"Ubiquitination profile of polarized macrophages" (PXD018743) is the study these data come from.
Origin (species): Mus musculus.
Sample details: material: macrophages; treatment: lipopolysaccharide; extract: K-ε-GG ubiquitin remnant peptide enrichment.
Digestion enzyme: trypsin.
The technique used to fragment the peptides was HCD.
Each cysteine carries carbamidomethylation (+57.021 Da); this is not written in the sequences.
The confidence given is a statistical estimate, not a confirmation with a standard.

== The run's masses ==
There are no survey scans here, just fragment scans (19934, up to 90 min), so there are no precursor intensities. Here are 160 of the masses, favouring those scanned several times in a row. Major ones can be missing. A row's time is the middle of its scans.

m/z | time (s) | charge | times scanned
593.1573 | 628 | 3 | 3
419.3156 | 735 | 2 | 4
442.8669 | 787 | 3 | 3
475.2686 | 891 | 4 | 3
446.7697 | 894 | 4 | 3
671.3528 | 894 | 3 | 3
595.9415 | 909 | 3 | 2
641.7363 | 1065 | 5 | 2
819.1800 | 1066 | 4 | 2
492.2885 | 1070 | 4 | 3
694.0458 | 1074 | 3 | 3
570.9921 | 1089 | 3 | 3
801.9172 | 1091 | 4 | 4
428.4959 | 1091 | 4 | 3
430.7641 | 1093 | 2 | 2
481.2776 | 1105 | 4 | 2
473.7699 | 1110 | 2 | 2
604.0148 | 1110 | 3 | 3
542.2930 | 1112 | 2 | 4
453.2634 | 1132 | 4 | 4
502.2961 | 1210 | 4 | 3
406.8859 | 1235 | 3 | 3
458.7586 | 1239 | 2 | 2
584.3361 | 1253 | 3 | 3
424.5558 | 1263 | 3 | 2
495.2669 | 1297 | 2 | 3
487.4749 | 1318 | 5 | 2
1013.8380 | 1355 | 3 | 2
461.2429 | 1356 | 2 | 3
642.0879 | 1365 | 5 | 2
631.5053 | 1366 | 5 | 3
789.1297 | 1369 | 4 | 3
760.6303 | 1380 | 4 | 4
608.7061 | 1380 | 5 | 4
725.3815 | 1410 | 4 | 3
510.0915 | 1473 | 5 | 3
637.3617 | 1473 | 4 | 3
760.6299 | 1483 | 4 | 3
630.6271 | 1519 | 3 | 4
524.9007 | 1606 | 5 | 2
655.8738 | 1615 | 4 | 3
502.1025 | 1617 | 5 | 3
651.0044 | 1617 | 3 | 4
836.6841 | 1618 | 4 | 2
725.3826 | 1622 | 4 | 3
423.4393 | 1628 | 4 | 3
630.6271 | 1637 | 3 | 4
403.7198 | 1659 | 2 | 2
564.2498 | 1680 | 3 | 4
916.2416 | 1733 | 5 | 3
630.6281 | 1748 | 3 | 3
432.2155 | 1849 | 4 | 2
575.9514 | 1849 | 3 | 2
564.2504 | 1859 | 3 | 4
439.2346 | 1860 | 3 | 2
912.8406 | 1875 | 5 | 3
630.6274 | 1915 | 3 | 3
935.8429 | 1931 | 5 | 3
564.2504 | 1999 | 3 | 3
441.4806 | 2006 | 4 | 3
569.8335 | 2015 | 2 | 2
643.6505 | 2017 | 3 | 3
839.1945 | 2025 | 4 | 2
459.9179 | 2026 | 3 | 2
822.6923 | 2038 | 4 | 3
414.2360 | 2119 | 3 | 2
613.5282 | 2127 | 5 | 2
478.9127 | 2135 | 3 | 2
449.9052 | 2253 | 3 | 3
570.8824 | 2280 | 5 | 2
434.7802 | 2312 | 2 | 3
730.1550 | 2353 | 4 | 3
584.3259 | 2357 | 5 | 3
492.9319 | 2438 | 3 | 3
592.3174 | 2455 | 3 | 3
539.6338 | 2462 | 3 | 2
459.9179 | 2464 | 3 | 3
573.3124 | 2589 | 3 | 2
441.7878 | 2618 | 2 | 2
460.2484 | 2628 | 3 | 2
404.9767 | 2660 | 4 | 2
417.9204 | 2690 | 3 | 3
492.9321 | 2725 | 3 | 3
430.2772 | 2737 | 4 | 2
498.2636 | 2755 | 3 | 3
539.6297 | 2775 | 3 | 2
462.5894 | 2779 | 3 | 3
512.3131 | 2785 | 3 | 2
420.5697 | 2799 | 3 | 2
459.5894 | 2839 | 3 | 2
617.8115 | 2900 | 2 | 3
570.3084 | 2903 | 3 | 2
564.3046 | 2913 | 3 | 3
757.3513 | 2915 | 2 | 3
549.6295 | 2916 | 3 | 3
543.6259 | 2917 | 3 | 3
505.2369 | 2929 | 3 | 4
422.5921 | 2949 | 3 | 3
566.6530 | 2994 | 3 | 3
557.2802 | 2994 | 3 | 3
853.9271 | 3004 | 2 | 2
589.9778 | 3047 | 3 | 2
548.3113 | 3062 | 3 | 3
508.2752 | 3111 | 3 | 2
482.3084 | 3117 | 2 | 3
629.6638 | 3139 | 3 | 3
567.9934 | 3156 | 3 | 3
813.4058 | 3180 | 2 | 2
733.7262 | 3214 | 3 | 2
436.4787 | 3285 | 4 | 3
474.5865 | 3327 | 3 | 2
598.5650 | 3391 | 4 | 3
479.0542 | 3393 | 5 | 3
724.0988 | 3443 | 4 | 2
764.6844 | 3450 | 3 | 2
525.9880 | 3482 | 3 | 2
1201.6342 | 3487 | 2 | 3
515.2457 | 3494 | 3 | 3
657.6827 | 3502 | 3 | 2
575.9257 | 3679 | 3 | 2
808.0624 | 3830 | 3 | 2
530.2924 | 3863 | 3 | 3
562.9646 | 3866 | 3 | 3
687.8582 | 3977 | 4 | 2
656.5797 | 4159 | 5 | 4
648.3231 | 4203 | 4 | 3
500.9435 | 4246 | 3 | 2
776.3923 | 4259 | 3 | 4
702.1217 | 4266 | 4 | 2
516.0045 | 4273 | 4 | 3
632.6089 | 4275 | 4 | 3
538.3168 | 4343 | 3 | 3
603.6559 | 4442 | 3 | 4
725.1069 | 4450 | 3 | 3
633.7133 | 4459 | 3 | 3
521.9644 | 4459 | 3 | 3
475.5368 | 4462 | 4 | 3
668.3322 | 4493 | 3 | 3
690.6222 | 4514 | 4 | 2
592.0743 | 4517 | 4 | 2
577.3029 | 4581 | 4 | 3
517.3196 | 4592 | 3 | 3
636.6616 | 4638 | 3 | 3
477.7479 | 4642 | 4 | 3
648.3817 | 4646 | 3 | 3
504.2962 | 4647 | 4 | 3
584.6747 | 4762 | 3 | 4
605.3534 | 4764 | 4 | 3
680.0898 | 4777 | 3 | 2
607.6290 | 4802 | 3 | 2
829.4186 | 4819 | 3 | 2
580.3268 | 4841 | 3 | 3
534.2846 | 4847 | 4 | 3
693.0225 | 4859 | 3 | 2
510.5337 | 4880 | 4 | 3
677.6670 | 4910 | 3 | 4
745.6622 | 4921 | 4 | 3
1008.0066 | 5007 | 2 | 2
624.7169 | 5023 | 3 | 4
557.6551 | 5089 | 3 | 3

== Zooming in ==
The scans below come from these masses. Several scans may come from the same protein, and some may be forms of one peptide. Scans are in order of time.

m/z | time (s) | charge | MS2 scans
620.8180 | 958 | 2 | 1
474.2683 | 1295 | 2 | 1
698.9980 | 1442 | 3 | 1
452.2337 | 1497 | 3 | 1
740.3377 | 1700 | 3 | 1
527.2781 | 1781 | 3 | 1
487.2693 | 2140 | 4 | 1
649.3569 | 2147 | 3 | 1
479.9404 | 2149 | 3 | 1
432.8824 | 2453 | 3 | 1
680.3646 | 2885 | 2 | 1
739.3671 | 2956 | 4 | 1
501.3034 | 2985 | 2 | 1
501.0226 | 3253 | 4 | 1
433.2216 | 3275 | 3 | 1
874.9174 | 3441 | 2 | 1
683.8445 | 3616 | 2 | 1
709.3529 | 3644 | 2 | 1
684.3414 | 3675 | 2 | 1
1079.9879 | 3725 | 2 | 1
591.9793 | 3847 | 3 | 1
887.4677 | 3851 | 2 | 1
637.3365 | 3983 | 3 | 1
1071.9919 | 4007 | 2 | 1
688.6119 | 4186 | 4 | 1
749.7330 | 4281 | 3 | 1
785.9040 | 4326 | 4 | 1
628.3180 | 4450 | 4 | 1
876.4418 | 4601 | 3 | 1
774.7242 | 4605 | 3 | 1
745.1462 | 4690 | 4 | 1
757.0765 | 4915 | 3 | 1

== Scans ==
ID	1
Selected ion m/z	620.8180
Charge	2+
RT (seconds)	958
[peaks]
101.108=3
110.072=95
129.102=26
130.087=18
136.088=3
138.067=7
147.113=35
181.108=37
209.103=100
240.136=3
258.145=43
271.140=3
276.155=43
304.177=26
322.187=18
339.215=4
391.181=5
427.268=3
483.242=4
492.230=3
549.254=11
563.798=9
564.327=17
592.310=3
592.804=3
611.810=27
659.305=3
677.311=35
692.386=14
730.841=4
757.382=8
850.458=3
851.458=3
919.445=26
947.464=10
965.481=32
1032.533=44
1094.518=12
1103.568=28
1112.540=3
Call: HALK(gg)GAGTDEK, probability 99%
Protein: Annexin A5 (Anxa5, P48036)
Peak labels: 147.113 y1 | 276.155 y2 | 391.181 y3 | 492.230 y4 | 549.254 y5 | 677.311 y7 | 919.445 y8 | 1032.533 y9 | 1103.568 y10 | 209.103 b2 | 322.187 b3 | 564.327 b4 | 692.386 b6 | 850.458 b8 | 965.481 b9 | 483.242 b9++ | 1094.518 b10 | 129.102 y1-H2O | 130.087 y1-NH3 | 258.145 y2-H2O | 659.305 y7-H2O | 304.177 b3-H2O | 947.464 b9-H2O | 181.108 a2 | 611.810 prec-H2O++ | 427.268 int(ALK(gg)) | 101.108 imm K | 110.072 imm H

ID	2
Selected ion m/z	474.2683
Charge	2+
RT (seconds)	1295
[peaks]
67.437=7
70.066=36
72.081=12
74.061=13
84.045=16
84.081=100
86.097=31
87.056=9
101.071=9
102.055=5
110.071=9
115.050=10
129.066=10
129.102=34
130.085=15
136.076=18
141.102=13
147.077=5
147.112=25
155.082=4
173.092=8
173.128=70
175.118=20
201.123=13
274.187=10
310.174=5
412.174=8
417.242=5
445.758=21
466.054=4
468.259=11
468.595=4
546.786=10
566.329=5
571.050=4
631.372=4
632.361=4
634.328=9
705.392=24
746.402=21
Call: K(gg)PQVAYK, probability 98%
Protein: Pleckstrin homology domain-containing family A member 2 (Plekha2, Q9ERS5)
Peak labels: 147.112 y1 | 310.174 y2 | 705.392 y6 | 468.259 b3 | 129.102 y1-H2O | 130.085 y1-NH3 | 70.066 imm P | 72.081 imm V | 84.045 imm Q-NH3 | 84.081 imm K-NH3 | 101.071 imm Q | 136.076 imm Y

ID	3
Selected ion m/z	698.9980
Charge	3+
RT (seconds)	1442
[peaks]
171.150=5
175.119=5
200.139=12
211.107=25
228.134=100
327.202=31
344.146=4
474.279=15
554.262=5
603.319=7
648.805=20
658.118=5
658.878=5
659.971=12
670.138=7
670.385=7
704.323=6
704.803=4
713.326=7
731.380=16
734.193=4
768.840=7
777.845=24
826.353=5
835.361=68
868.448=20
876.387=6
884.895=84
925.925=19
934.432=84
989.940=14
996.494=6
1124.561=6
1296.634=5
Call: VQVVDEEGDQQHQEGK(gg)R, probability 99%
Protein: Transcription factor Sp3 (Sp3, O70494)
Peak labels: 175.119 y1 | 474.279 y3 | 603.319 y4 | 731.380 y5 | 996.494 y7 | 1124.561 y8 | 648.805 y10++ | 713.326 y11++ | 777.845 y12++ | 835.361 y13++ | 884.895 y14++ | 934.432 y15++ | 228.134 b2 | 327.202 b3 | 704.323 y11-H2O++ | 768.840 y12-H2O++ | 826.353 y13-H2O++ | 876.387 y14-NH3++ | 925.925 y15-NH3++ | 989.940 y16-NH3++ | 211.107 b2-NH3 | 200.139 a2 | 344.146 int(VDE)

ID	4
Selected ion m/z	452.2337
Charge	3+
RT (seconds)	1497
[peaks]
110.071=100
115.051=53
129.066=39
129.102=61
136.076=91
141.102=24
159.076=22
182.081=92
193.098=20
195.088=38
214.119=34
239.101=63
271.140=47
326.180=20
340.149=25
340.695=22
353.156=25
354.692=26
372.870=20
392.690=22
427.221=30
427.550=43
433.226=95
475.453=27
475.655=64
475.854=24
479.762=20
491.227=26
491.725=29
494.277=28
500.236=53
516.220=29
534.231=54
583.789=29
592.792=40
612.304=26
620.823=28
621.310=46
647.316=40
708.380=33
Call: LK(gg)TNHIGHTGY, probability 99%
Protein: Small ribosomal subunit protein RACK1 (Rack1, P68040)
Peak labels: 182.081 y1 | 239.101 y2 | 340.149 y3 | 534.231 y5 | 647.316 y6 | 392.690 y7++ | 500.236 y9++ | 621.310 y10++ | 708.380 b5 | 354.692 b5++ | 516.220 y5-H2O | 491.227 y9-H2O++ | 491.725 y9-NH3++ | 612.304 y10-H2O++ | 159.076 int(TG) | 195.088 int(GH) | 353.156 int(TNH) | 110.071 imm H | 136.076 imm Y

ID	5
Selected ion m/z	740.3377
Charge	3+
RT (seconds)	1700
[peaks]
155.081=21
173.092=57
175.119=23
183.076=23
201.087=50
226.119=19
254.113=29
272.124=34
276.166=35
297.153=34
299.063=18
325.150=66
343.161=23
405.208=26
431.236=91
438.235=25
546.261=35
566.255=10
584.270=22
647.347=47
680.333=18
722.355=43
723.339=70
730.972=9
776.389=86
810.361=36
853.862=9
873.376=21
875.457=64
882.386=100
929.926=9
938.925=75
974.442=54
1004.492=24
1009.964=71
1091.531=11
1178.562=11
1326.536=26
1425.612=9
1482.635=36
Call: EAAALGSHGSCSSEVEK(gg)ETR, probability 99%
Protein: V-type proton ATPase subunit G 1 (Atp6v1g1, Q9CR51)
Peak labels: 175.119 y1 | 276.166 y2 | 405.208 y3 | 647.347 y4 | 776.389 y5 | 875.457 y6 | 438.235 y6++ | 1004.492 y7 | 1091.531 y8 | 1178.562 y9 | 1425.612 y11 | 1482.635 y12 | 810.361 y13++ | 882.386 y15++ | 938.925 y16++ | 974.442 y17++ | 1009.964 y18++ | 201.087 b2 | 272.124 b3 | 343.161 b4 | 873.376 y15-H2O++ | 929.926 y16-H2O++ | 183.076 b2-H2O | 254.113 b3-H2O | 325.150 b4-H2O | 1326.536 b14-H2O | 173.092 a2

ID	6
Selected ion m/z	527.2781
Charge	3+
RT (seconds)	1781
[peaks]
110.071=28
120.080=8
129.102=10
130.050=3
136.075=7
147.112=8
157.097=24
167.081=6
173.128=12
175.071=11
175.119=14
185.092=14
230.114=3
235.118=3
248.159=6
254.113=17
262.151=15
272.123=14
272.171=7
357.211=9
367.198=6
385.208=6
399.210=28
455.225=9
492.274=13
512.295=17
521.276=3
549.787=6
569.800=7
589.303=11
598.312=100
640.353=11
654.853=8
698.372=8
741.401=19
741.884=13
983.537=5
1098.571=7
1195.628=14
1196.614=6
Call: PSSLPDK(gg)TQLHSR, probability 99%
Protein: Fermitin family homolog 3 (Fermt3, Q8K1B8)
Peak labels: 175.119 y1 | 262.151 y2 | 399.210 y3 | 512.295 y4 | 640.353 y5 | 741.401 y6 | 983.537 y7 | 492.274 y7++ | 1098.571 y8 | 549.787 y8++ | 1195.628 y9 | 598.312 y9++ | 654.853 y10++ | 698.372 y11++ | 741.884 y12++ | 185.092 b2 | 272.123 b3 | 385.208 b4 | 589.303 y9-H2O++ | 167.081 b2-H2O | 254.113 b3-H2O | 367.198 b4-H2O | 157.097 a2 | 357.211 a4 | 521.276 prec-H2O+++ | 175.071 int(SS) | 230.114 int(TQ) | 455.225 int(PDK(gg)) | 110.071 imm H

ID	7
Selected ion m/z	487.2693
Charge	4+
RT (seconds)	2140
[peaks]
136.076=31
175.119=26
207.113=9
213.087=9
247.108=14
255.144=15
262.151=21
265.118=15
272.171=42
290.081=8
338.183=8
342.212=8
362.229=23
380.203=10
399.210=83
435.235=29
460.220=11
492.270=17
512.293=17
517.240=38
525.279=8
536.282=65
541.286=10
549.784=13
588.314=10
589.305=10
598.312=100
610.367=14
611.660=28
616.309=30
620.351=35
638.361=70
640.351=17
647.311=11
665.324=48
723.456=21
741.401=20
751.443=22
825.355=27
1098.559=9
Against scan 6, the neutral mass is about 366.24 Da heavier. Recurring here: that scan's y3, y4, y5, y6, y7++, y8, y8++ and y9++. Moved by the same mass: scan 6's b3 to 638.361 (b6 here), b4 to 751.443 (b7 here).
Call: LPRPSSLPDK(gg)TQLHSR, probability 99%
Protein: Fermitin family homolog 3 (Fermt3, Q8K1B8)
Peak labels: 175.119 y1 | 262.151 y2 | 399.210 y3 | 512.293 y4 | 640.351 y5 | 741.401 y6 | 492.270 y7++ | 1098.559 y8 | 549.784 y8++ | 598.312 y9++ | 611.660 y15+++ | 638.361 b6 | 751.443 b7 | 589.305 y9-H2O++ | 620.351 b6-H2O | 610.367 a6 | 213.087 int(PD) | 338.183 int(LHS) | 525.279 int(PRPSS)

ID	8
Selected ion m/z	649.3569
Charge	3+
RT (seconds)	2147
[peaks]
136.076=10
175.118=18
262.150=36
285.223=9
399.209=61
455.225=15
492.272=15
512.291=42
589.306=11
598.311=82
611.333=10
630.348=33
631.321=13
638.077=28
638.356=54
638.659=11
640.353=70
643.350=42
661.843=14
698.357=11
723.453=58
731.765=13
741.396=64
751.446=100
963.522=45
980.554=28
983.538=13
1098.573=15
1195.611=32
Same neutral mass as scan 7, at another charge and at about the same time. Shared peaks include that scan's y2, y3, y4, y5, y6, y7++, y8 and y9++.
Call: LPRPSSLPDK(gg)TQLHSR, probability 99%
Protein: Fermitin family homolog 3 (Fermt3, Q8K1B8)
Peak labels: 175.118 y1 | 262.150 y2 | 399.209 y3 | 512.291 y4 | 640.353 y5 | 741.396 y6 | 983.538 y7 | 492.272 y7++ | 1098.573 y8 | 1195.611 y9 | 598.311 y9++ | 698.357 y11++ | 638.356 b6 | 751.446 b7 | 963.522 b9 | 589.306 y9-H2O++ | 723.453 a7 | 643.350 prec-H2O+++ | 455.225 int(PDK(gg))

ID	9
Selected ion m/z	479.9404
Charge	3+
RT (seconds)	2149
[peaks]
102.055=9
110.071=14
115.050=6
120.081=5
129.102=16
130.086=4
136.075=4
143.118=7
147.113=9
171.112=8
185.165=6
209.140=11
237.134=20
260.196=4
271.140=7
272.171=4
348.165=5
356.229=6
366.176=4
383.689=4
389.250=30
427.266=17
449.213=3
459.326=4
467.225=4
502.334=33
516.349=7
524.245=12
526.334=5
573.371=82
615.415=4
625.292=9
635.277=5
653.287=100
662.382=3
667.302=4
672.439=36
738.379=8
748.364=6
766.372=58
Call: HVETGEIVALK(gg)K, probability 99%
Protein: Cyclin-dependent kinase 20 (Cdk20, Q9JHU3)
Peak labels: 147.113 y1 | 389.250 y2 | 502.334 y3 | 573.371 y4 | 672.439 y5 | 237.134 b2 | 366.176 b3 | 467.225 b4 | 524.245 b5 | 653.287 b6 | 766.372 b7 | 383.689 b7++ | 129.102 y1-H2O | 130.086 y1-NH3 | 348.165 b3-H2O | 449.213 b4-H2O | 635.277 b6-H2O | 748.364 b7-H2O | 209.140 a2 | 625.292 a6 | 738.379 a7 | 143.118 int(VA-CO) | 171.112 int(VA) | 356.229 int(LK(gg)) | 427.266 int(ALK(gg)) | 526.334 int(VALK(gg)) | 102.055 imm E | 110.071 imm H

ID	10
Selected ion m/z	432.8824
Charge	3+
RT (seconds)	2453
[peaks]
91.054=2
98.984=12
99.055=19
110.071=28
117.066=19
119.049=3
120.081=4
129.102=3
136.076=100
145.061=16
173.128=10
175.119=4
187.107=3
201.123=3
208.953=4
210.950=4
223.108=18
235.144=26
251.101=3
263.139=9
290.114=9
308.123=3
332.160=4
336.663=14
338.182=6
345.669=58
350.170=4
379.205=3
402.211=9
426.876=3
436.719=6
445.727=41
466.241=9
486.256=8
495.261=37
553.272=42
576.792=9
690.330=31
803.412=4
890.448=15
Call: GSYVSIHSSGFR, probability 99%
Protein: ATP-dependent RNA helicase DDX39A (Ddx39a, Q8VDW0) (or a close relative)
Peak labels: 175.119 y1 | 379.205 y3 | 466.241 y4 | 553.272 y5 | 690.330 y6 | 345.669 y6++ | 803.412 y7 | 402.211 y7++ | 890.448 y8 | 445.727 y8++ | 495.261 y9++ | 576.792 y10++ | 145.061 b2 | 308.123 b3 | 336.663 y6-H2O++ | 436.719 y8-H2O++ | 486.256 y9-H2O++ | 290.114 b3-H2O | 117.066 a2 | 426.876 prec-H2O+++ | 173.128 int(SI-CO) | 187.107 int(VS) | 201.123 int(SI) | 223.108 int(SY-CO) | 235.144 int(YV-CO) | 251.101 int(SY) | 263.139 int(YV) | 332.160 int(SYV-H2O) | 338.182 int(SIH) | 350.170 int(SYV) | 110.071 imm H | 120.081 imm F | 136.076 imm Y

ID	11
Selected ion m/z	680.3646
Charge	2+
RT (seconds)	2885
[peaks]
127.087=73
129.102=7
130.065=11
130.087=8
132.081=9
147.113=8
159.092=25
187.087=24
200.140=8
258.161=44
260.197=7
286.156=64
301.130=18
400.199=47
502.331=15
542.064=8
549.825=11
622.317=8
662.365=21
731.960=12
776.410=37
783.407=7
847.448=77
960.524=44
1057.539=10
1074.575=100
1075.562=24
Call: VWNLANCK(gg)LK, probability 99%
Protein: Small ribosomal subunit protein RACK1 (Rack1, P68040)
Peak labels: 147.113 y1 | 260.197 y2 | 502.331 y3 | 662.365 y4 | 776.410 y5 | 847.448 y6 | 960.524 y7 | 1074.575 y8 | 286.156 b2 | 400.199 b3 | 129.102 y1-H2O | 130.087 y1-NH3 | 1057.539 y8-NH3 | 622.317 y9-NH3++ | 258.161 a2 | 301.130 int(WN) | 159.092 imm W

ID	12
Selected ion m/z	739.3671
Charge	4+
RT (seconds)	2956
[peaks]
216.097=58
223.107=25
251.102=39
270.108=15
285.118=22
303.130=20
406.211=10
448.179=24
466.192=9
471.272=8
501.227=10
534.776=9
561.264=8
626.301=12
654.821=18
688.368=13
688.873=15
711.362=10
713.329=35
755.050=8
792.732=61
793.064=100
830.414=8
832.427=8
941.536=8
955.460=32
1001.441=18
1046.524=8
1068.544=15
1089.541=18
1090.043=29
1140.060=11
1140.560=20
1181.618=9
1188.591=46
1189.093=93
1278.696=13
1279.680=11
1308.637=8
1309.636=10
Call: SQSYIPTSGCRPSTGPPLIK(gg)SGYCVK, probability 99%
Protein: Pleckstrin homology domain-containing family A member 2 (Plekha2, Q9ERS5)
Peak labels: 406.211 y3 | 626.301 y5 | 713.329 y6 | 955.460 y7 | 1068.544 y8 | 534.776 y8++ | 1181.618 y9 | 1278.696 y10 | 688.368 y11++ | 1089.541 y19++ | 1140.060 y20++ | 1188.591 y21++ | 792.732 y21+++ | 830.414 y22+++ | 216.097 b2 | 303.130 b3 | 466.192 b4 | 285.118 b3-H2O | 448.179 b4-H2O | 561.264 b5-H2O | 223.107 int(SY-CO) | 251.102 int(SY) | 688.873 y11++ isotope | 793.064 y21+++ isotope | 1090.043 y19++ isotope | 1140.560 y20++ isotope | 1189.093 y21++ isotope

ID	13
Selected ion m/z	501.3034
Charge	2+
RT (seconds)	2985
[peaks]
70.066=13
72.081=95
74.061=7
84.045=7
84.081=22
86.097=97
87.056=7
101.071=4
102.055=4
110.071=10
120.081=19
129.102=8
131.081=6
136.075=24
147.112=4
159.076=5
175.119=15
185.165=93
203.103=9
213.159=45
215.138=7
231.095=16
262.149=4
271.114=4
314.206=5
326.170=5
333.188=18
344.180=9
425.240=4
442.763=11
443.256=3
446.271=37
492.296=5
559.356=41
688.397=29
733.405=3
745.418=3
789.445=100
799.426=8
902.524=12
Call: VLTEIIASR, probability 99%
Protein: Annexin A5 (Anxa5, P48036)
Peak labels: 175.119 y1 | 262.149 y2 | 333.188 y3 | 446.271 y4 | 559.356 y5 | 688.397 y6 | 789.445 y7 | 902.524 y8 | 213.159 b2 | 314.206 b3 | 442.763 y8-H2O++ | 425.240 b4-H2O | 185.165 a2 | 492.296 prec-H2O++ | 131.081 int(AS-CO) | 159.076 int(AS) | 203.103 int(TE-CO) | 215.138 int(LT) | 231.095 int(TE) | 326.170 int(LTE-H2O) | 344.180 int(LTE) | 72.081 imm V | 74.061 imm T | 84.045 imm E-H2O | 86.097 imm L/I | 102.055 imm E

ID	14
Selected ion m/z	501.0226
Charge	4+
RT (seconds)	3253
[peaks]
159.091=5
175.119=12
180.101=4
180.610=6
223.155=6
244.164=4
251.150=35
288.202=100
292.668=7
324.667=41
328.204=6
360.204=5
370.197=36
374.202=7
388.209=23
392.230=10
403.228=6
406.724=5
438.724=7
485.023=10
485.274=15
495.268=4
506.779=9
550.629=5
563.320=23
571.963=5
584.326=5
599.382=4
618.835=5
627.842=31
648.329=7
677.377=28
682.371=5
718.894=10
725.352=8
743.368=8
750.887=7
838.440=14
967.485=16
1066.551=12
Call: HLHLM(ox)VELLRPQDDIR, probability 99%
Protein: Protein phosphatase Slingshot homolog 3 (Ssh3, Q8K330)
Peak labels: 175.119 y1 | 288.202 y2 | 403.228 y3 | 743.368 y6 | 506.779 y8++ | 563.320 y9++ | 627.842 y10++ | 677.377 y11++ | 750.887 y12++ | 251.150 b2 | 388.209 b3 | 648.329 b5 | 324.667 b5++ | 374.202 b6++ | 438.724 b7++ | 495.268 b8++ | 571.963 b14+++ | 725.352 y6-H2O | 618.835 y10-H2O++ | 718.894 y12-CH4SO++ | 370.197 b3-H2O | 584.326 b5-CH4SO | 223.155 a2 | 485.023 prec-CH4SO++++ | 485.274 prec-CH4SO++++ isotope

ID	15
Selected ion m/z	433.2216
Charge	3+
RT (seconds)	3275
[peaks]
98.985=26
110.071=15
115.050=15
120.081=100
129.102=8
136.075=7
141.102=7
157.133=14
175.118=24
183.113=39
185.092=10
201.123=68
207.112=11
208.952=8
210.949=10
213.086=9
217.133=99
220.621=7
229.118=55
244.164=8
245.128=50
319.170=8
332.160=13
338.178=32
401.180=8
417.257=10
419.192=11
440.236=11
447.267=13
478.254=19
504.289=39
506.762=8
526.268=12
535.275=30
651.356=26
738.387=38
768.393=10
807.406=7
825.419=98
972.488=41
Call: LDPFSSFSK(gg)R, probability 99%
Protein: Protein CASP (Cux1, P70403)
Peak labels: 175.118 y1 | 417.257 y2 | 504.289 y3 | 651.356 y4 | 738.387 y5 | 825.419 y6 | 972.488 y7 | 535.275 y8++ | 229.118 b2 | 807.406 y6-H2O | 526.268 y8-H2O++ | 201.123 a2 | 185.092 int(DP-CO) | 213.086 int(DP) | 217.133 int(PF-CO) | 245.128 int(PF) | 332.160 int(PFS) | 419.192 int(PFSS) | 120.081 imm F

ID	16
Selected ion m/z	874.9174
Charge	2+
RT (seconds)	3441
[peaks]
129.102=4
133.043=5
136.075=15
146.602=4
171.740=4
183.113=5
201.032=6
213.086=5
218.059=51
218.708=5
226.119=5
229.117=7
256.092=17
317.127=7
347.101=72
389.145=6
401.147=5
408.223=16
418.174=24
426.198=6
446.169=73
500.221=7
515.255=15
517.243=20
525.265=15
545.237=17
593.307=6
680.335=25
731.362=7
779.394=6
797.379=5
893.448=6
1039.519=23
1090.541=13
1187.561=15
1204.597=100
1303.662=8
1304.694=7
Call: GCEVVPDVNVSGQK(gg)F, probability 99%
Protein: Fermitin family homolog 3 (Fermt3, Q8K1B8)
Peak labels: 408.223 y2 | 593.307 y4 | 680.335 y5 | 779.394 y6 | 893.448 y7 | 1204.597 y10 | 1303.662 y11 | 218.059 b2 | 347.101 b3 | 446.169 b4 | 545.237 b5 | 1187.561 y10-NH3 | 418.174 a4 | 517.243 a5 | 213.086 int(PD) | 229.117 int(EV) | 389.145 int(CEV) | 426.198 int(PDVN) | 515.255 int(SGQK(gg)) | 525.265 int(PDVNV) | 133.043 imm C(cam)

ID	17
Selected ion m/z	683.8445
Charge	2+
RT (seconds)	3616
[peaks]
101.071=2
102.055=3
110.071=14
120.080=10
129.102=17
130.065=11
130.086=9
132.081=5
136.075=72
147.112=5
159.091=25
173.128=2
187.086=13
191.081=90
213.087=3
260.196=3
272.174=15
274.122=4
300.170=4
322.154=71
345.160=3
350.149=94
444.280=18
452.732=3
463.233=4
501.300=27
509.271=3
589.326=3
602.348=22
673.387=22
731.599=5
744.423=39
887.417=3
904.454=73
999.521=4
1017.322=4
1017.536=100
Call: YWLCAATGPSIK, probability 99%
Protein: Small ribosomal subunit protein RACK1 (Rack1, P68040)
Peak labels: 147.112 y1 | 260.196 y2 | 444.280 y4 | 501.300 y5 | 602.348 y6 | 673.387 y7 | 744.423 y8 | 904.454 y9 | 452.732 y9++ | 1017.536 y10 | 509.271 y10++ | 350.149 b2 | 463.233 b3 | 129.102 y1-H2O | 130.086 y1-NH3 | 999.521 y10-H2O | 322.154 a2 | 272.174 int(WL-CO) | 274.122 int(LC) | 300.170 int(WL) | 345.160 int(LCA) | 136.075 imm Y | 159.091 imm W

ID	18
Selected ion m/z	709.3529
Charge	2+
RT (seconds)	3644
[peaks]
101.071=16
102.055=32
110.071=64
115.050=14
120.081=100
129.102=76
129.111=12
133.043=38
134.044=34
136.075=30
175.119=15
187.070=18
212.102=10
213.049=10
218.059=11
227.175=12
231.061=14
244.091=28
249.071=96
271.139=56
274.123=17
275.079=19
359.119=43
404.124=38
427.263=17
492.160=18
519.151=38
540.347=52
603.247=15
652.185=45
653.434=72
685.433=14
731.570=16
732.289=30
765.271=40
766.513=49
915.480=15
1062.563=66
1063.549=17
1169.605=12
Call: K(gg)ALLLLCGGEDD, probability 99%
Protein: Annexin A5 (Anxa5, P48036)
Peak labels: 134.044 y1 | 249.071 y2 | 492.160 y5 | 652.185 y6 | 765.271 y7 | 427.263 b3 | 540.347 b4 | 653.434 b5 | 766.513 b6 | 231.061 y2-H2O | 244.091 int(GGE) | 275.079 int(CGG) | 359.119 int(GGED) | 404.124 int(CGGE) | 102.055 imm E | 133.043 imm C(cam)

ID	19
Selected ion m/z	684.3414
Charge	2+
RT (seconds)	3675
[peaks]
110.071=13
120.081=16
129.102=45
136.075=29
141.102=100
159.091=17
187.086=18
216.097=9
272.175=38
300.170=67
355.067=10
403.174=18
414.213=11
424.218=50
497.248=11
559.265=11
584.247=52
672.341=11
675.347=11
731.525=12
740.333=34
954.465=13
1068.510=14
Call: LWNTLGVCK(gg)Y, probability 99%
Protein: Small ribosomal subunit protein RACK1 (Rack1, P68040)
Peak labels: 424.218 y2 | 584.247 y3 | 740.333 y5 | 954.465 y7 | 1068.510 y8 | 300.170 b2 | 414.213 b3 | 497.248 b4-H2O | 272.175 a2 | 216.097 int(NT) | 403.174 int(CK(gg)) | 559.265 int(GVCK(gg)) | 136.075 imm Y | 159.091 imm W

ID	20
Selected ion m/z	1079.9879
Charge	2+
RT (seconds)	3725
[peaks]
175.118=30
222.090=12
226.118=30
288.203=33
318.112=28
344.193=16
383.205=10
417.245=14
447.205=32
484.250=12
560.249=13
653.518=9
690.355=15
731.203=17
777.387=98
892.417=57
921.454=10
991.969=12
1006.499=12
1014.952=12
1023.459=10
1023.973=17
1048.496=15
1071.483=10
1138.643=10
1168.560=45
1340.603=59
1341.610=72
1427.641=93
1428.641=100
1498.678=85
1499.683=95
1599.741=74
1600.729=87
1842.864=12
Call: (ac)-AGM(ox)K(gg)TASGDYIDSSWELR, probability 99%
Protein: Fermitin family homolog 3 (Fermt3, Q8K1B8)
Peak labels: 175.118 y1 | 288.203 y2 | 417.245 y3 | 690.355 y5 | 777.387 y6 | 892.417 y7 | 1168.560 y9 | 1340.603 y11 | 1427.641 y12 | 1498.678 y13 | 1023.459 y17++ | 318.112 b3 | 560.249 b4 | 1014.952 y17-NH3++ | 1071.483 prec-NH3++ | 344.193 int(K(gg)T) | 447.205 int(GM(ox)K(gg)) | 1341.610 y11 isotope | 1428.641 y12 isotope | 1499.683 y13 isotope

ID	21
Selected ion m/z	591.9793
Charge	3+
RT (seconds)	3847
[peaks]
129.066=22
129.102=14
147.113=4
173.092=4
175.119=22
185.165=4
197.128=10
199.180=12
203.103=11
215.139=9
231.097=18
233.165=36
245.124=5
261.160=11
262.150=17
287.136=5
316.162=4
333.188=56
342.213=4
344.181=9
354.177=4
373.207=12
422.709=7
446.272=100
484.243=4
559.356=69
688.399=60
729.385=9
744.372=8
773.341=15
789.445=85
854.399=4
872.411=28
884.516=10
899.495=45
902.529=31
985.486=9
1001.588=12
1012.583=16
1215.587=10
Relative to scan 13, the neutral mass is about 772.32 Da heavier. The peaks in common include scan 13's y1, y2, y3, y4, y5, y6, y7 and y8. Shifted by that mass: scan 13's b2 to 985.486 (b9 here).
Call: GAGTDEK(gg)VLTEIIASR, probability 90%
Protein: Annexin A5 (Anxa5, P48036)
Peak labels: 175.119 y1 | 262.150 y2 | 333.188 y3 | 446.272 y4 | 559.356 y5 | 688.399 y6 | 789.445 y7 | 902.529 y8 | 129.066 b2 | 287.136 b4 | 773.341 b7 | 872.411 b8 | 985.486 b9 | 1215.587 b11 | 245.124 y2-NH3 | 316.162 y3-NH3 | 884.516 y8-H2O | 854.399 b8-H2O | 484.243 b9-H2O++ | 197.128 int(LT-H2O) | 203.103 int(TE-CO) | 215.139 int(LT) | 231.097 int(TE) | 342.213 int(K(gg)V) | 344.181 int(LTE)

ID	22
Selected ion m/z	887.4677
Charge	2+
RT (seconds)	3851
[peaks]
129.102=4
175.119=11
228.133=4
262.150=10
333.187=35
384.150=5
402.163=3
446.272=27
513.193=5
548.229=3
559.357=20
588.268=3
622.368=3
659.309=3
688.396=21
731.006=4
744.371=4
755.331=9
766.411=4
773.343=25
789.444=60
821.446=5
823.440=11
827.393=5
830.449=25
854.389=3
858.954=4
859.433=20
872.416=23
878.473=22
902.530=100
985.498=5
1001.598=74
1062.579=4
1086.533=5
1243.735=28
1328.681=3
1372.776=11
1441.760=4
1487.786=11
Same neutral mass as scan 21, in a different charge state and at about the same time. Recurring here: that scan's y1, y2, y3, y4, y5, y6, y7 and y8.
Call: GAGTDEK(gg)VLTEIIASR, probability 99%
Protein: Annexin A5 (Anxa5, P48036)
Peak labels: 175.119 y1 | 262.150 y2 | 333.187 y3 | 446.272 y4 | 559.357 y5 | 688.396 y6 | 789.444 y7 | 902.530 y8 | 1001.598 y9 | 1243.735 y10 | 622.368 y10++ | 1372.776 y11 | 1487.786 y12 | 823.440 y14++ | 858.954 y15++ | 402.163 b5 | 773.343 b7 | 872.416 b8 | 985.498 b9 | 1086.533 b10 | 1328.681 b12 | 1441.760 b13 | 384.150 b5-H2O | 513.193 b6-H2O | 755.331 b7-H2O | 854.389 b8-H2O | 878.473 prec-H2O++

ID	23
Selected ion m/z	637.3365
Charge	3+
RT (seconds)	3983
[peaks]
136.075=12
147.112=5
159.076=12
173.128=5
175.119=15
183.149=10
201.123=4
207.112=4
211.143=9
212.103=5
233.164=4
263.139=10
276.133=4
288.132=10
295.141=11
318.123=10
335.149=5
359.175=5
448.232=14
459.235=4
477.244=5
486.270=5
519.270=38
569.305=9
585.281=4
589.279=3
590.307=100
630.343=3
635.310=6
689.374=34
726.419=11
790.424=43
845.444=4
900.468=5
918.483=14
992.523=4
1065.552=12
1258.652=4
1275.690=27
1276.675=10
Call: ASFSK(gg)PLFQTVAAICR, probability 99%
Protein: Fermitin family homolog 3 (Fermt3, Q8K1B8)
Peak labels: 175.119 y1 | 335.149 y2 | 448.232 y3 | 519.270 y4 | 590.307 y5 | 689.374 y6 | 790.424 y7 | 918.483 y8 | 1065.552 y9 | 1275.690 y11 | 159.076 b2 | 635.310 b5 | 845.444 b7 | 992.523 b8 | 318.123 y2-NH3 | 900.468 y8-H2O | 1258.652 y11-NH3 | 288.132 b3-H2O | 173.128 int(TV-CO) | 183.149 int(PL-CO) | 201.123 int(TV) | 211.143 int(PL) | 276.133 int(FQ) | 459.235 int(FSK(gg)-H2O) | 477.244 int(FSK(gg)) | 486.270 int(PLFQ)

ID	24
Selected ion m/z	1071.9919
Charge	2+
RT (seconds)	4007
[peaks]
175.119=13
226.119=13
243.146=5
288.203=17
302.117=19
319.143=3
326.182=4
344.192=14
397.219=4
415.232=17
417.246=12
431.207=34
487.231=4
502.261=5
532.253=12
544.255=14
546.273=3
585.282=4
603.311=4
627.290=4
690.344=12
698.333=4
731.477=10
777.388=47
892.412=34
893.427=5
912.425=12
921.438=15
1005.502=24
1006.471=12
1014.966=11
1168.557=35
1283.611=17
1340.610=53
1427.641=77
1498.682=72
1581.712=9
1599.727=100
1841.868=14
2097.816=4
Compared with scan 20, this peptide measures about 15.99 Da lighter. The peaks in common include scan 20's y2, y3, y6, y7, y9, y11, y12 and y13. Moved by the same mass: scan 20's b3 to 302.117, b4 to 544.255.
Call: (ac)-AGMK(gg)TASGDYIDSSWELR, probability 99%
Protein: Fermitin family homolog 3 (Fermt3, Q8K1B8)
Peak labels: 175.119 y1 | 288.203 y2 | 417.246 y3 | 777.388 y6 | 892.412 y7 | 1005.502 y8 | 1168.557 y9 | 1340.610 y11 | 1427.641 y12 | 1498.682 y13 | 1599.727 y14 | 1841.868 y15 | 921.438 y15++ | 302.117 b3 | 544.255 b4 | 1581.712 y14-H2O | 912.425 y15-H2O++ | 1006.471 y17-H2O++ | 627.290 b5-H2O | 698.333 b6-H2O | 326.182 int(K(gg)T-H2O) | 344.192 int(K(gg)T) | 397.219 int(K(gg)TA-H2O) | 415.232 int(K(gg)TA) | 431.207 int(GMK(gg)) | 502.261 int(K(gg)TAS) | 532.253 int(GMK(gg)T) | 546.273 int(MK(gg)TA)

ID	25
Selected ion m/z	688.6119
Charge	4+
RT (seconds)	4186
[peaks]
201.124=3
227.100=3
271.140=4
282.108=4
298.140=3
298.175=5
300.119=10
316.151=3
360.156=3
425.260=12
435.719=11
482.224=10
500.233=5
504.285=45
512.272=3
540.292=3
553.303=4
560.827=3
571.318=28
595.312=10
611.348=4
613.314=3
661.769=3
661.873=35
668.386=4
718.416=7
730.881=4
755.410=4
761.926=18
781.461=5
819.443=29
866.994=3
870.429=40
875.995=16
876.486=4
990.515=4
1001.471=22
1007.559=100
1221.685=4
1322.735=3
Call: LK(gg)GSAPSDMLDSLTTIPELKDHLR, probability 99%
Protein: Fermitin family homolog 3 (Fermt3, Q8K1B8)
Peak labels: 425.260 y3 | 540.292 y4 | 781.461 y6 | 1007.559 y8 | 504.285 y8++ | 560.827 y9++ | 1221.685 y10 | 611.348 y10++ | 1322.735 y11 | 661.873 y11++ | 718.416 y12++ | 761.926 y13++ | 819.443 y14++ | 875.995 y15++ | 571.318 b5 | 755.410 b7 | 870.429 b8 | 435.719 b8++ | 1001.471 b9 | 990.515 y17-NH3++ | 553.303 b5-H2O | 201.124 int(SL) | 227.100 int(PE) | 282.108 int(PSD-H2O) | 298.140 int(LDS-H2O) | 300.119 int(PSD) | 316.151 int(LDS) | 360.156 int(DML)

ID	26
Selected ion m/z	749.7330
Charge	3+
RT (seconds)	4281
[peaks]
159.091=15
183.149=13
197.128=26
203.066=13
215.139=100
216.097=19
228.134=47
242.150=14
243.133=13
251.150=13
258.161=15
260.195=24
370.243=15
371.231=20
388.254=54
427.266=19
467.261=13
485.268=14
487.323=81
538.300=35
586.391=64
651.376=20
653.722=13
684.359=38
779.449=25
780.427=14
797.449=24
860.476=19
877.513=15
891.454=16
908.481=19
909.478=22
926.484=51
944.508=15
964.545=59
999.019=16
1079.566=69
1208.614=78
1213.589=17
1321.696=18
Call: EIK(gg)ALQEIEDSQYVVQLK, probability 99%
Protein: Cyclin-dependent kinase 20 (Cdk20, Q9JHU3)
Peak labels: 260.195 y2 | 388.254 y3 | 487.323 y4 | 586.391 y5 | 877.513 y7 | 964.545 y8 | 1079.566 y9 | 1208.614 y10 | 1321.696 y11 | 243.133 b2 | 485.268 b3 | 797.449 b6 | 926.484 b7 | 370.243 y3-H2O | 371.231 y3-NH3 | 860.476 y7-NH3 | 467.261 b3-H2O | 538.300 b4-H2O | 651.376 b5-H2O | 779.449 b6-H2O | 780.427 b6-NH3 | 908.481 b7-H2O | 909.478 b7-NH3 | 215.139 a2 | 203.066 int(DS) | 216.097 int(SQ) | 228.134 int(VQ) | 242.150 int(LQ) | 427.266 int(IK(gg)A)

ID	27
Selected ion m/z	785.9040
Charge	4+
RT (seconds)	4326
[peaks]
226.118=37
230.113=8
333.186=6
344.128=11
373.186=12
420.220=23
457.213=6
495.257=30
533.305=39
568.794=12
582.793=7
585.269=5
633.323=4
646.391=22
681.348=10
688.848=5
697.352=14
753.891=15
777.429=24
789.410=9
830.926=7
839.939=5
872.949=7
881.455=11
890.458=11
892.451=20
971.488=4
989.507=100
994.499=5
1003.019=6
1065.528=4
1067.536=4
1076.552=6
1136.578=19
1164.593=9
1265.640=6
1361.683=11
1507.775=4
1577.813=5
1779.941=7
Call: GTLK(gg)GHNGWVTQIATTPQFPDMILSASR, probability 99%
Protein: Small ribosomal subunit protein RACK1 (Rack1, P68040)
Peak labels: 333.186 y3 | 420.220 y4 | 533.305 y5 | 646.391 y6 | 777.429 y7 | 892.451 y8 | 989.507 y9 | 495.257 y9++ | 1136.578 y10 | 568.794 y10++ | 1361.683 y12 | 681.348 y12++ | 1065.528 b9 | 1164.593 b10 | 582.793 b10++ | 1265.640 b11 | 633.323 b11++ | 697.352 b12++ | 753.891 b13++ | 1577.813 b14 | 789.410 b14++ | 839.939 b15++ | 890.458 b16++ | 1003.019 b18++ | 1076.552 b19++ | 971.488 y9-H2O | 688.848 b12-NH3++ | 830.926 b15-H2O++ | 881.455 b16-H2O++ | 994.499 b18-NH3++ | 1067.536 b19-H2O++ | 226.118 int(PQ) | 230.113 int(TQ) | 344.128 int(PDM) | 373.186 int(PQF) | 457.213 int(PDMI) | 585.269 int(PQFPD)

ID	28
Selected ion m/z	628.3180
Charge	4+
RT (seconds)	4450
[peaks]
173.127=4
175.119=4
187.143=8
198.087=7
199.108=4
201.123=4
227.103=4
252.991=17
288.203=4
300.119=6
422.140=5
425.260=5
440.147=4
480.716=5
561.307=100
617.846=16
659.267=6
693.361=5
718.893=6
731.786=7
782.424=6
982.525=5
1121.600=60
Call: GSAPSDMLDSLTTIPELK(gg)DHLR, probability 90%
Protein: Fermitin family homolog 3 (Fermt3, Q8K1B8)
Peak labels: 175.119 y1 | 288.203 y2 | 425.260 y3 | 782.424 y5 | 1121.600 y8 | 561.307 y8++ | 617.846 y9++ | 718.893 y11++ | 198.087 b3-H2O | 173.127 int(SL-CO) | 199.108 int(PE-CO) | 201.123 int(SL) | 227.103 int(PE) | 300.119 int(PSD) | 659.267 int(PSDMLD)

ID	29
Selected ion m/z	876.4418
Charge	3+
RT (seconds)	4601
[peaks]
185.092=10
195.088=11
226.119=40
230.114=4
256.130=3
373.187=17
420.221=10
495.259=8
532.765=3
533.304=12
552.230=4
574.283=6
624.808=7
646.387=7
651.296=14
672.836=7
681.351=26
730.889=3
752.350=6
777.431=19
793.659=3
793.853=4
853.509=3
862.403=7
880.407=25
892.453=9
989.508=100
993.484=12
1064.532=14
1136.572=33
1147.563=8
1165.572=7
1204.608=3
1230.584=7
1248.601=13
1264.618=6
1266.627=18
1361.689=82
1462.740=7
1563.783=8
Compared with scan 27, this peptide measures about 513.28 Da lighter. The peaks in common include scan 27's y6, y7, y8, y9, y9++, y10, y12 and y12++. Shifted by that mass, divided by the ion's charge: scan 27's b9 to 552.230 (b5 here), b10 to 651.296 (b6 here), b11 to 752.350 (b7 here), b14 to 1064.532 (b10 here), b14++ to 532.765 (b10++ here).
Call: GHNGWVTQIATTPQFPDMILSASR, probability 99%
Protein: Small ribosomal subunit protein RACK1 (Rack1, P68040)
Peak labels: 420.221 y4 | 533.304 y5 | 646.387 y6 | 777.431 y7 | 892.453 y8 | 989.508 y9 | 495.259 y9++ | 1136.572 y10 | 1264.618 y11 | 1361.689 y12 | 681.351 y12++ | 1462.740 y13 | 1563.783 y14 | 195.088 b2 | 552.230 b5 | 651.296 b6 | 752.350 b7 | 880.407 b8 | 993.484 b9 | 1064.532 b10 | 532.765 b10++ | 1165.572 b11 | 1266.627 b12 | 672.836 y12-NH3++ | 862.403 b8-H2O | 1147.563 b11-H2O | 574.283 b11-H2O++ | 1248.601 b12-H2O | 624.808 b12-H2O++ | 226.119 int(PQ) | 230.114 int(TQ) | 373.187 int(PQF)

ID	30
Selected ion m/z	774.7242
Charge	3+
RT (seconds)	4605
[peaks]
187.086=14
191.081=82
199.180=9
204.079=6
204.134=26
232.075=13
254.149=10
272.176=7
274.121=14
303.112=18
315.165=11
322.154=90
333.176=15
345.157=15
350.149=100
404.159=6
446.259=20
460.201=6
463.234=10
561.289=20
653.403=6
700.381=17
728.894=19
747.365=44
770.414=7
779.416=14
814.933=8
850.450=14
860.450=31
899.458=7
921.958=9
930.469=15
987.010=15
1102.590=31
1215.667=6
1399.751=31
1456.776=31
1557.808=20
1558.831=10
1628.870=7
Relative to scan 17, this peptide measures about 955.48 Da heavier. The peaks in common include scan 17's b2 and b3. Moved by the same mass: scan 17's y1 to 1102.590 (y8 here), y2 to 1215.667 (y9 here), y4 to 1399.751 (y11 here), y5 to 1456.776 (y12 here), y6 to 1557.808 (y13 here).
Call: YWLCAATGPSIK(gg)IWDLEGK, probability 99%
Protein: Small ribosomal subunit protein RACK1 (Rack1, P68040)
Peak labels: 204.134 y2 | 333.176 y3 | 446.259 y4 | 561.289 y5 | 747.365 y6 | 860.450 y7 | 1102.590 y8 | 1215.667 y9 | 1399.751 y11 | 700.381 y11++ | 1456.776 y12 | 728.894 y12++ | 1557.808 y13 | 779.416 y13++ | 1628.870 y14 | 814.933 y14++ | 850.450 y15++ | 930.469 y16++ | 987.010 y17++ | 350.149 b2 | 463.234 b3 | 315.165 y3-H2O | 770.414 y13-H2O++ | 921.958 y16-NH3++ | 322.154 a2 | 204.079 int(CA-CO) | 232.075 int(CA) | 274.121 int(LC) | 303.112 int(CAA) | 345.157 int(LCA) | 404.159 int(CAAT) | 460.201 int(WLC)

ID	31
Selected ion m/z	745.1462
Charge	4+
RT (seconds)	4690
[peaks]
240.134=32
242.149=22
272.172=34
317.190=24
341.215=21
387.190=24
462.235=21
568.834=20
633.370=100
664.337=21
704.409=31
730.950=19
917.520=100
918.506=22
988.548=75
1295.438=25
Call: EKEPEEEVHDLTK(gg)VVLAGGVAPTLFR, probability 55% / something else, probability 45%
Protein: Fermitin family homolog 3 (Fermt3, Q8K1B8), if the peptide is right
Peak labels: 633.370 y5 | 317.190 y5++ | 704.409 y6 | 917.520 y9 | 988.548 y10 | 387.190 b3 | 240.134 b2-H2O | 242.149 int(LAG) | 341.215 int(VLAG)

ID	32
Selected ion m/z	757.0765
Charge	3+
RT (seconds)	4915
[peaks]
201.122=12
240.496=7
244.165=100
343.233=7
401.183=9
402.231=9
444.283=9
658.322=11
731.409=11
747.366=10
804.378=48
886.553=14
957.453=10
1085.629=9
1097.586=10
Call: DLKDWVEALNQASK(gg)ITVPK, probability 65% / DLK(gg)DWVEALNQASKITVPK, probability 25%
Same sequence; the site is what is uncertain.
Protein: Pleckstrin homology domain-containing family A member 2 (Plekha2, Q9ERS5)
Peak labels for the first candidate: 244.165 y2 | 343.233 y3 | 444.283 y4 | 886.553 y7 | 1085.629 y9 | 658.322 b5 | 957.453 b8 | 201.122 a2 | 401.183 int(DWV)

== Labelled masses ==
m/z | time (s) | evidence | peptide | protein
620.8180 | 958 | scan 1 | HALK(gg)GAGTDEK | Anxa5
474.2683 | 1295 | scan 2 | K(gg)PQVAYK | Plekha2
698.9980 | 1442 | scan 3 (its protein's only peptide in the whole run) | VQVVDEEGDQQHQEGK(gg)R | Sp3 (rests on one peptide)
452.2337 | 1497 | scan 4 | LK(gg)TNHIGHTGY | Rack1
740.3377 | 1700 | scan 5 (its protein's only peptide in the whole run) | EAAALGSHGSCSSEVEK(gg)ETR | Atp6v1g1 (rests on one peptide)
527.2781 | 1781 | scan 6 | PSSLPDK(gg)TQLHSR | Fermt3
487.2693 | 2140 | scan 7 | LPRPSSLPDK(gg)TQLHSR | Fermt3
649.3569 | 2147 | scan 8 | LPRPSSLPDK(gg)TQLHSR | Fermt3
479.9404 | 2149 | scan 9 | HVETGEIVALK(gg)K | Cdk20
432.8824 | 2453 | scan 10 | GSYVSIHSSGFR | Ddx39a (or a close relative)
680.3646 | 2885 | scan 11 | VWNLANCK(gg)LK | Rack1
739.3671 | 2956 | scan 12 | SQSYIPTSGCRPSTGPPLIK(gg)SGYCVK | Plekha2
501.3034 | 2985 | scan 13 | VLTEIIASR | Anxa5
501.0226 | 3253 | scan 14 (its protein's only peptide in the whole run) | HLHLM(ox)VELLRPQDDIR | Ssh3 (rests on one peptide)
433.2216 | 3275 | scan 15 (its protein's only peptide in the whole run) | LDPFSSFSK(gg)R | Cux1 (rests on one peptide)
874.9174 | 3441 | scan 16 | GCEVVPDVNVSGQK(gg)F | Fermt3
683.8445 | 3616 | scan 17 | YWLCAATGPSIK | Rack1
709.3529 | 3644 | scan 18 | K(gg)ALLLLCGGEDD | Anxa5
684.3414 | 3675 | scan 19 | LWNTLGVCK(gg)Y | Rack1
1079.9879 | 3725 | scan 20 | (ac)-AGM(ox)K(gg)TASGDYIDSSWELR | Fermt3
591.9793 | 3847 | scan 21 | GAGTDEK(gg)VLTEIIASR | Anxa5
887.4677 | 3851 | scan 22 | GAGTDEK(gg)VLTEIIASR | Anxa5
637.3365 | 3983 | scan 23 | ASFSK(gg)PLFQTVAAICR | Fermt3
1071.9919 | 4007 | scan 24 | (ac)-AGMK(gg)TASGDYIDSSWELR | Fermt3
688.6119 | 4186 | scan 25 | LK(gg)GSAPSDMLDSLTTIPELKDHLR | Fermt3
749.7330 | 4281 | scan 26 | EIK(gg)ALQEIEDSQYVVQLK | Cdk20
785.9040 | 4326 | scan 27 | GTLK(gg)GHNGWVTQIATTPQFPDMILSASR | Rack1
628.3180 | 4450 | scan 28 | GSAPSDMLDSLTTIPELK(gg)DHLR | Fermt3
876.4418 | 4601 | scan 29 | GHNGWVTQIATTPQFPDMILSASR | Rack1
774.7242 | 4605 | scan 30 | YWLCAATGPSIK(gg)IWDLEGK | Rack1
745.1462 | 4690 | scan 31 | EKEPEEEVHDLTK(gg)VVLAGGVAPTLFR (uncertain) | Fermt3, if the peptide is right
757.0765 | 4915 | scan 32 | DLKDWVEALNQASK(gg)ITVPK (site uncertain) | Plekha2

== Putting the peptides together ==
- Scans 1, 13, 18, 21 and 22: 4 peptides of Annexin A5 (Anxa5, P48036). These scans cover residues 96-115 and 308-319 of its 319 residues.
- Scans 2, 12 and 32: 3 peptides of Pleckstrin homology domain-containing family A member 2 (Plekha2, Q9ERS5). These scans cover residues 100-118, 141-147 and 182-207 of its 425 residues.
- Scans 4, 11, 17, 19, 27, 29 and 30: 7 peptides of Small ribosomal subunit protein RACK1 (Rack1, P68040). These scans cover residues 9-36, 131-140, 176-194 and 246-264 of its 317 residues.
- Scans 6, 7, 8, 16, 20, 23, 24, 25 and 28: 7 peptides of Fermitin family homolog 3 (Fermt3, Q8K1B8). These scans cover residues 2-19, 114-129, 213-228, 334-357 and 402-416 of its 665 residues. Scan 31 may belong here too.
- Scans 9 and 26: 2 peptides of Cyclin-dependent kinase 20 (Cdk20, Q9JHU3). These scans cover residues 23-34 and 51-68 of its 346 residues.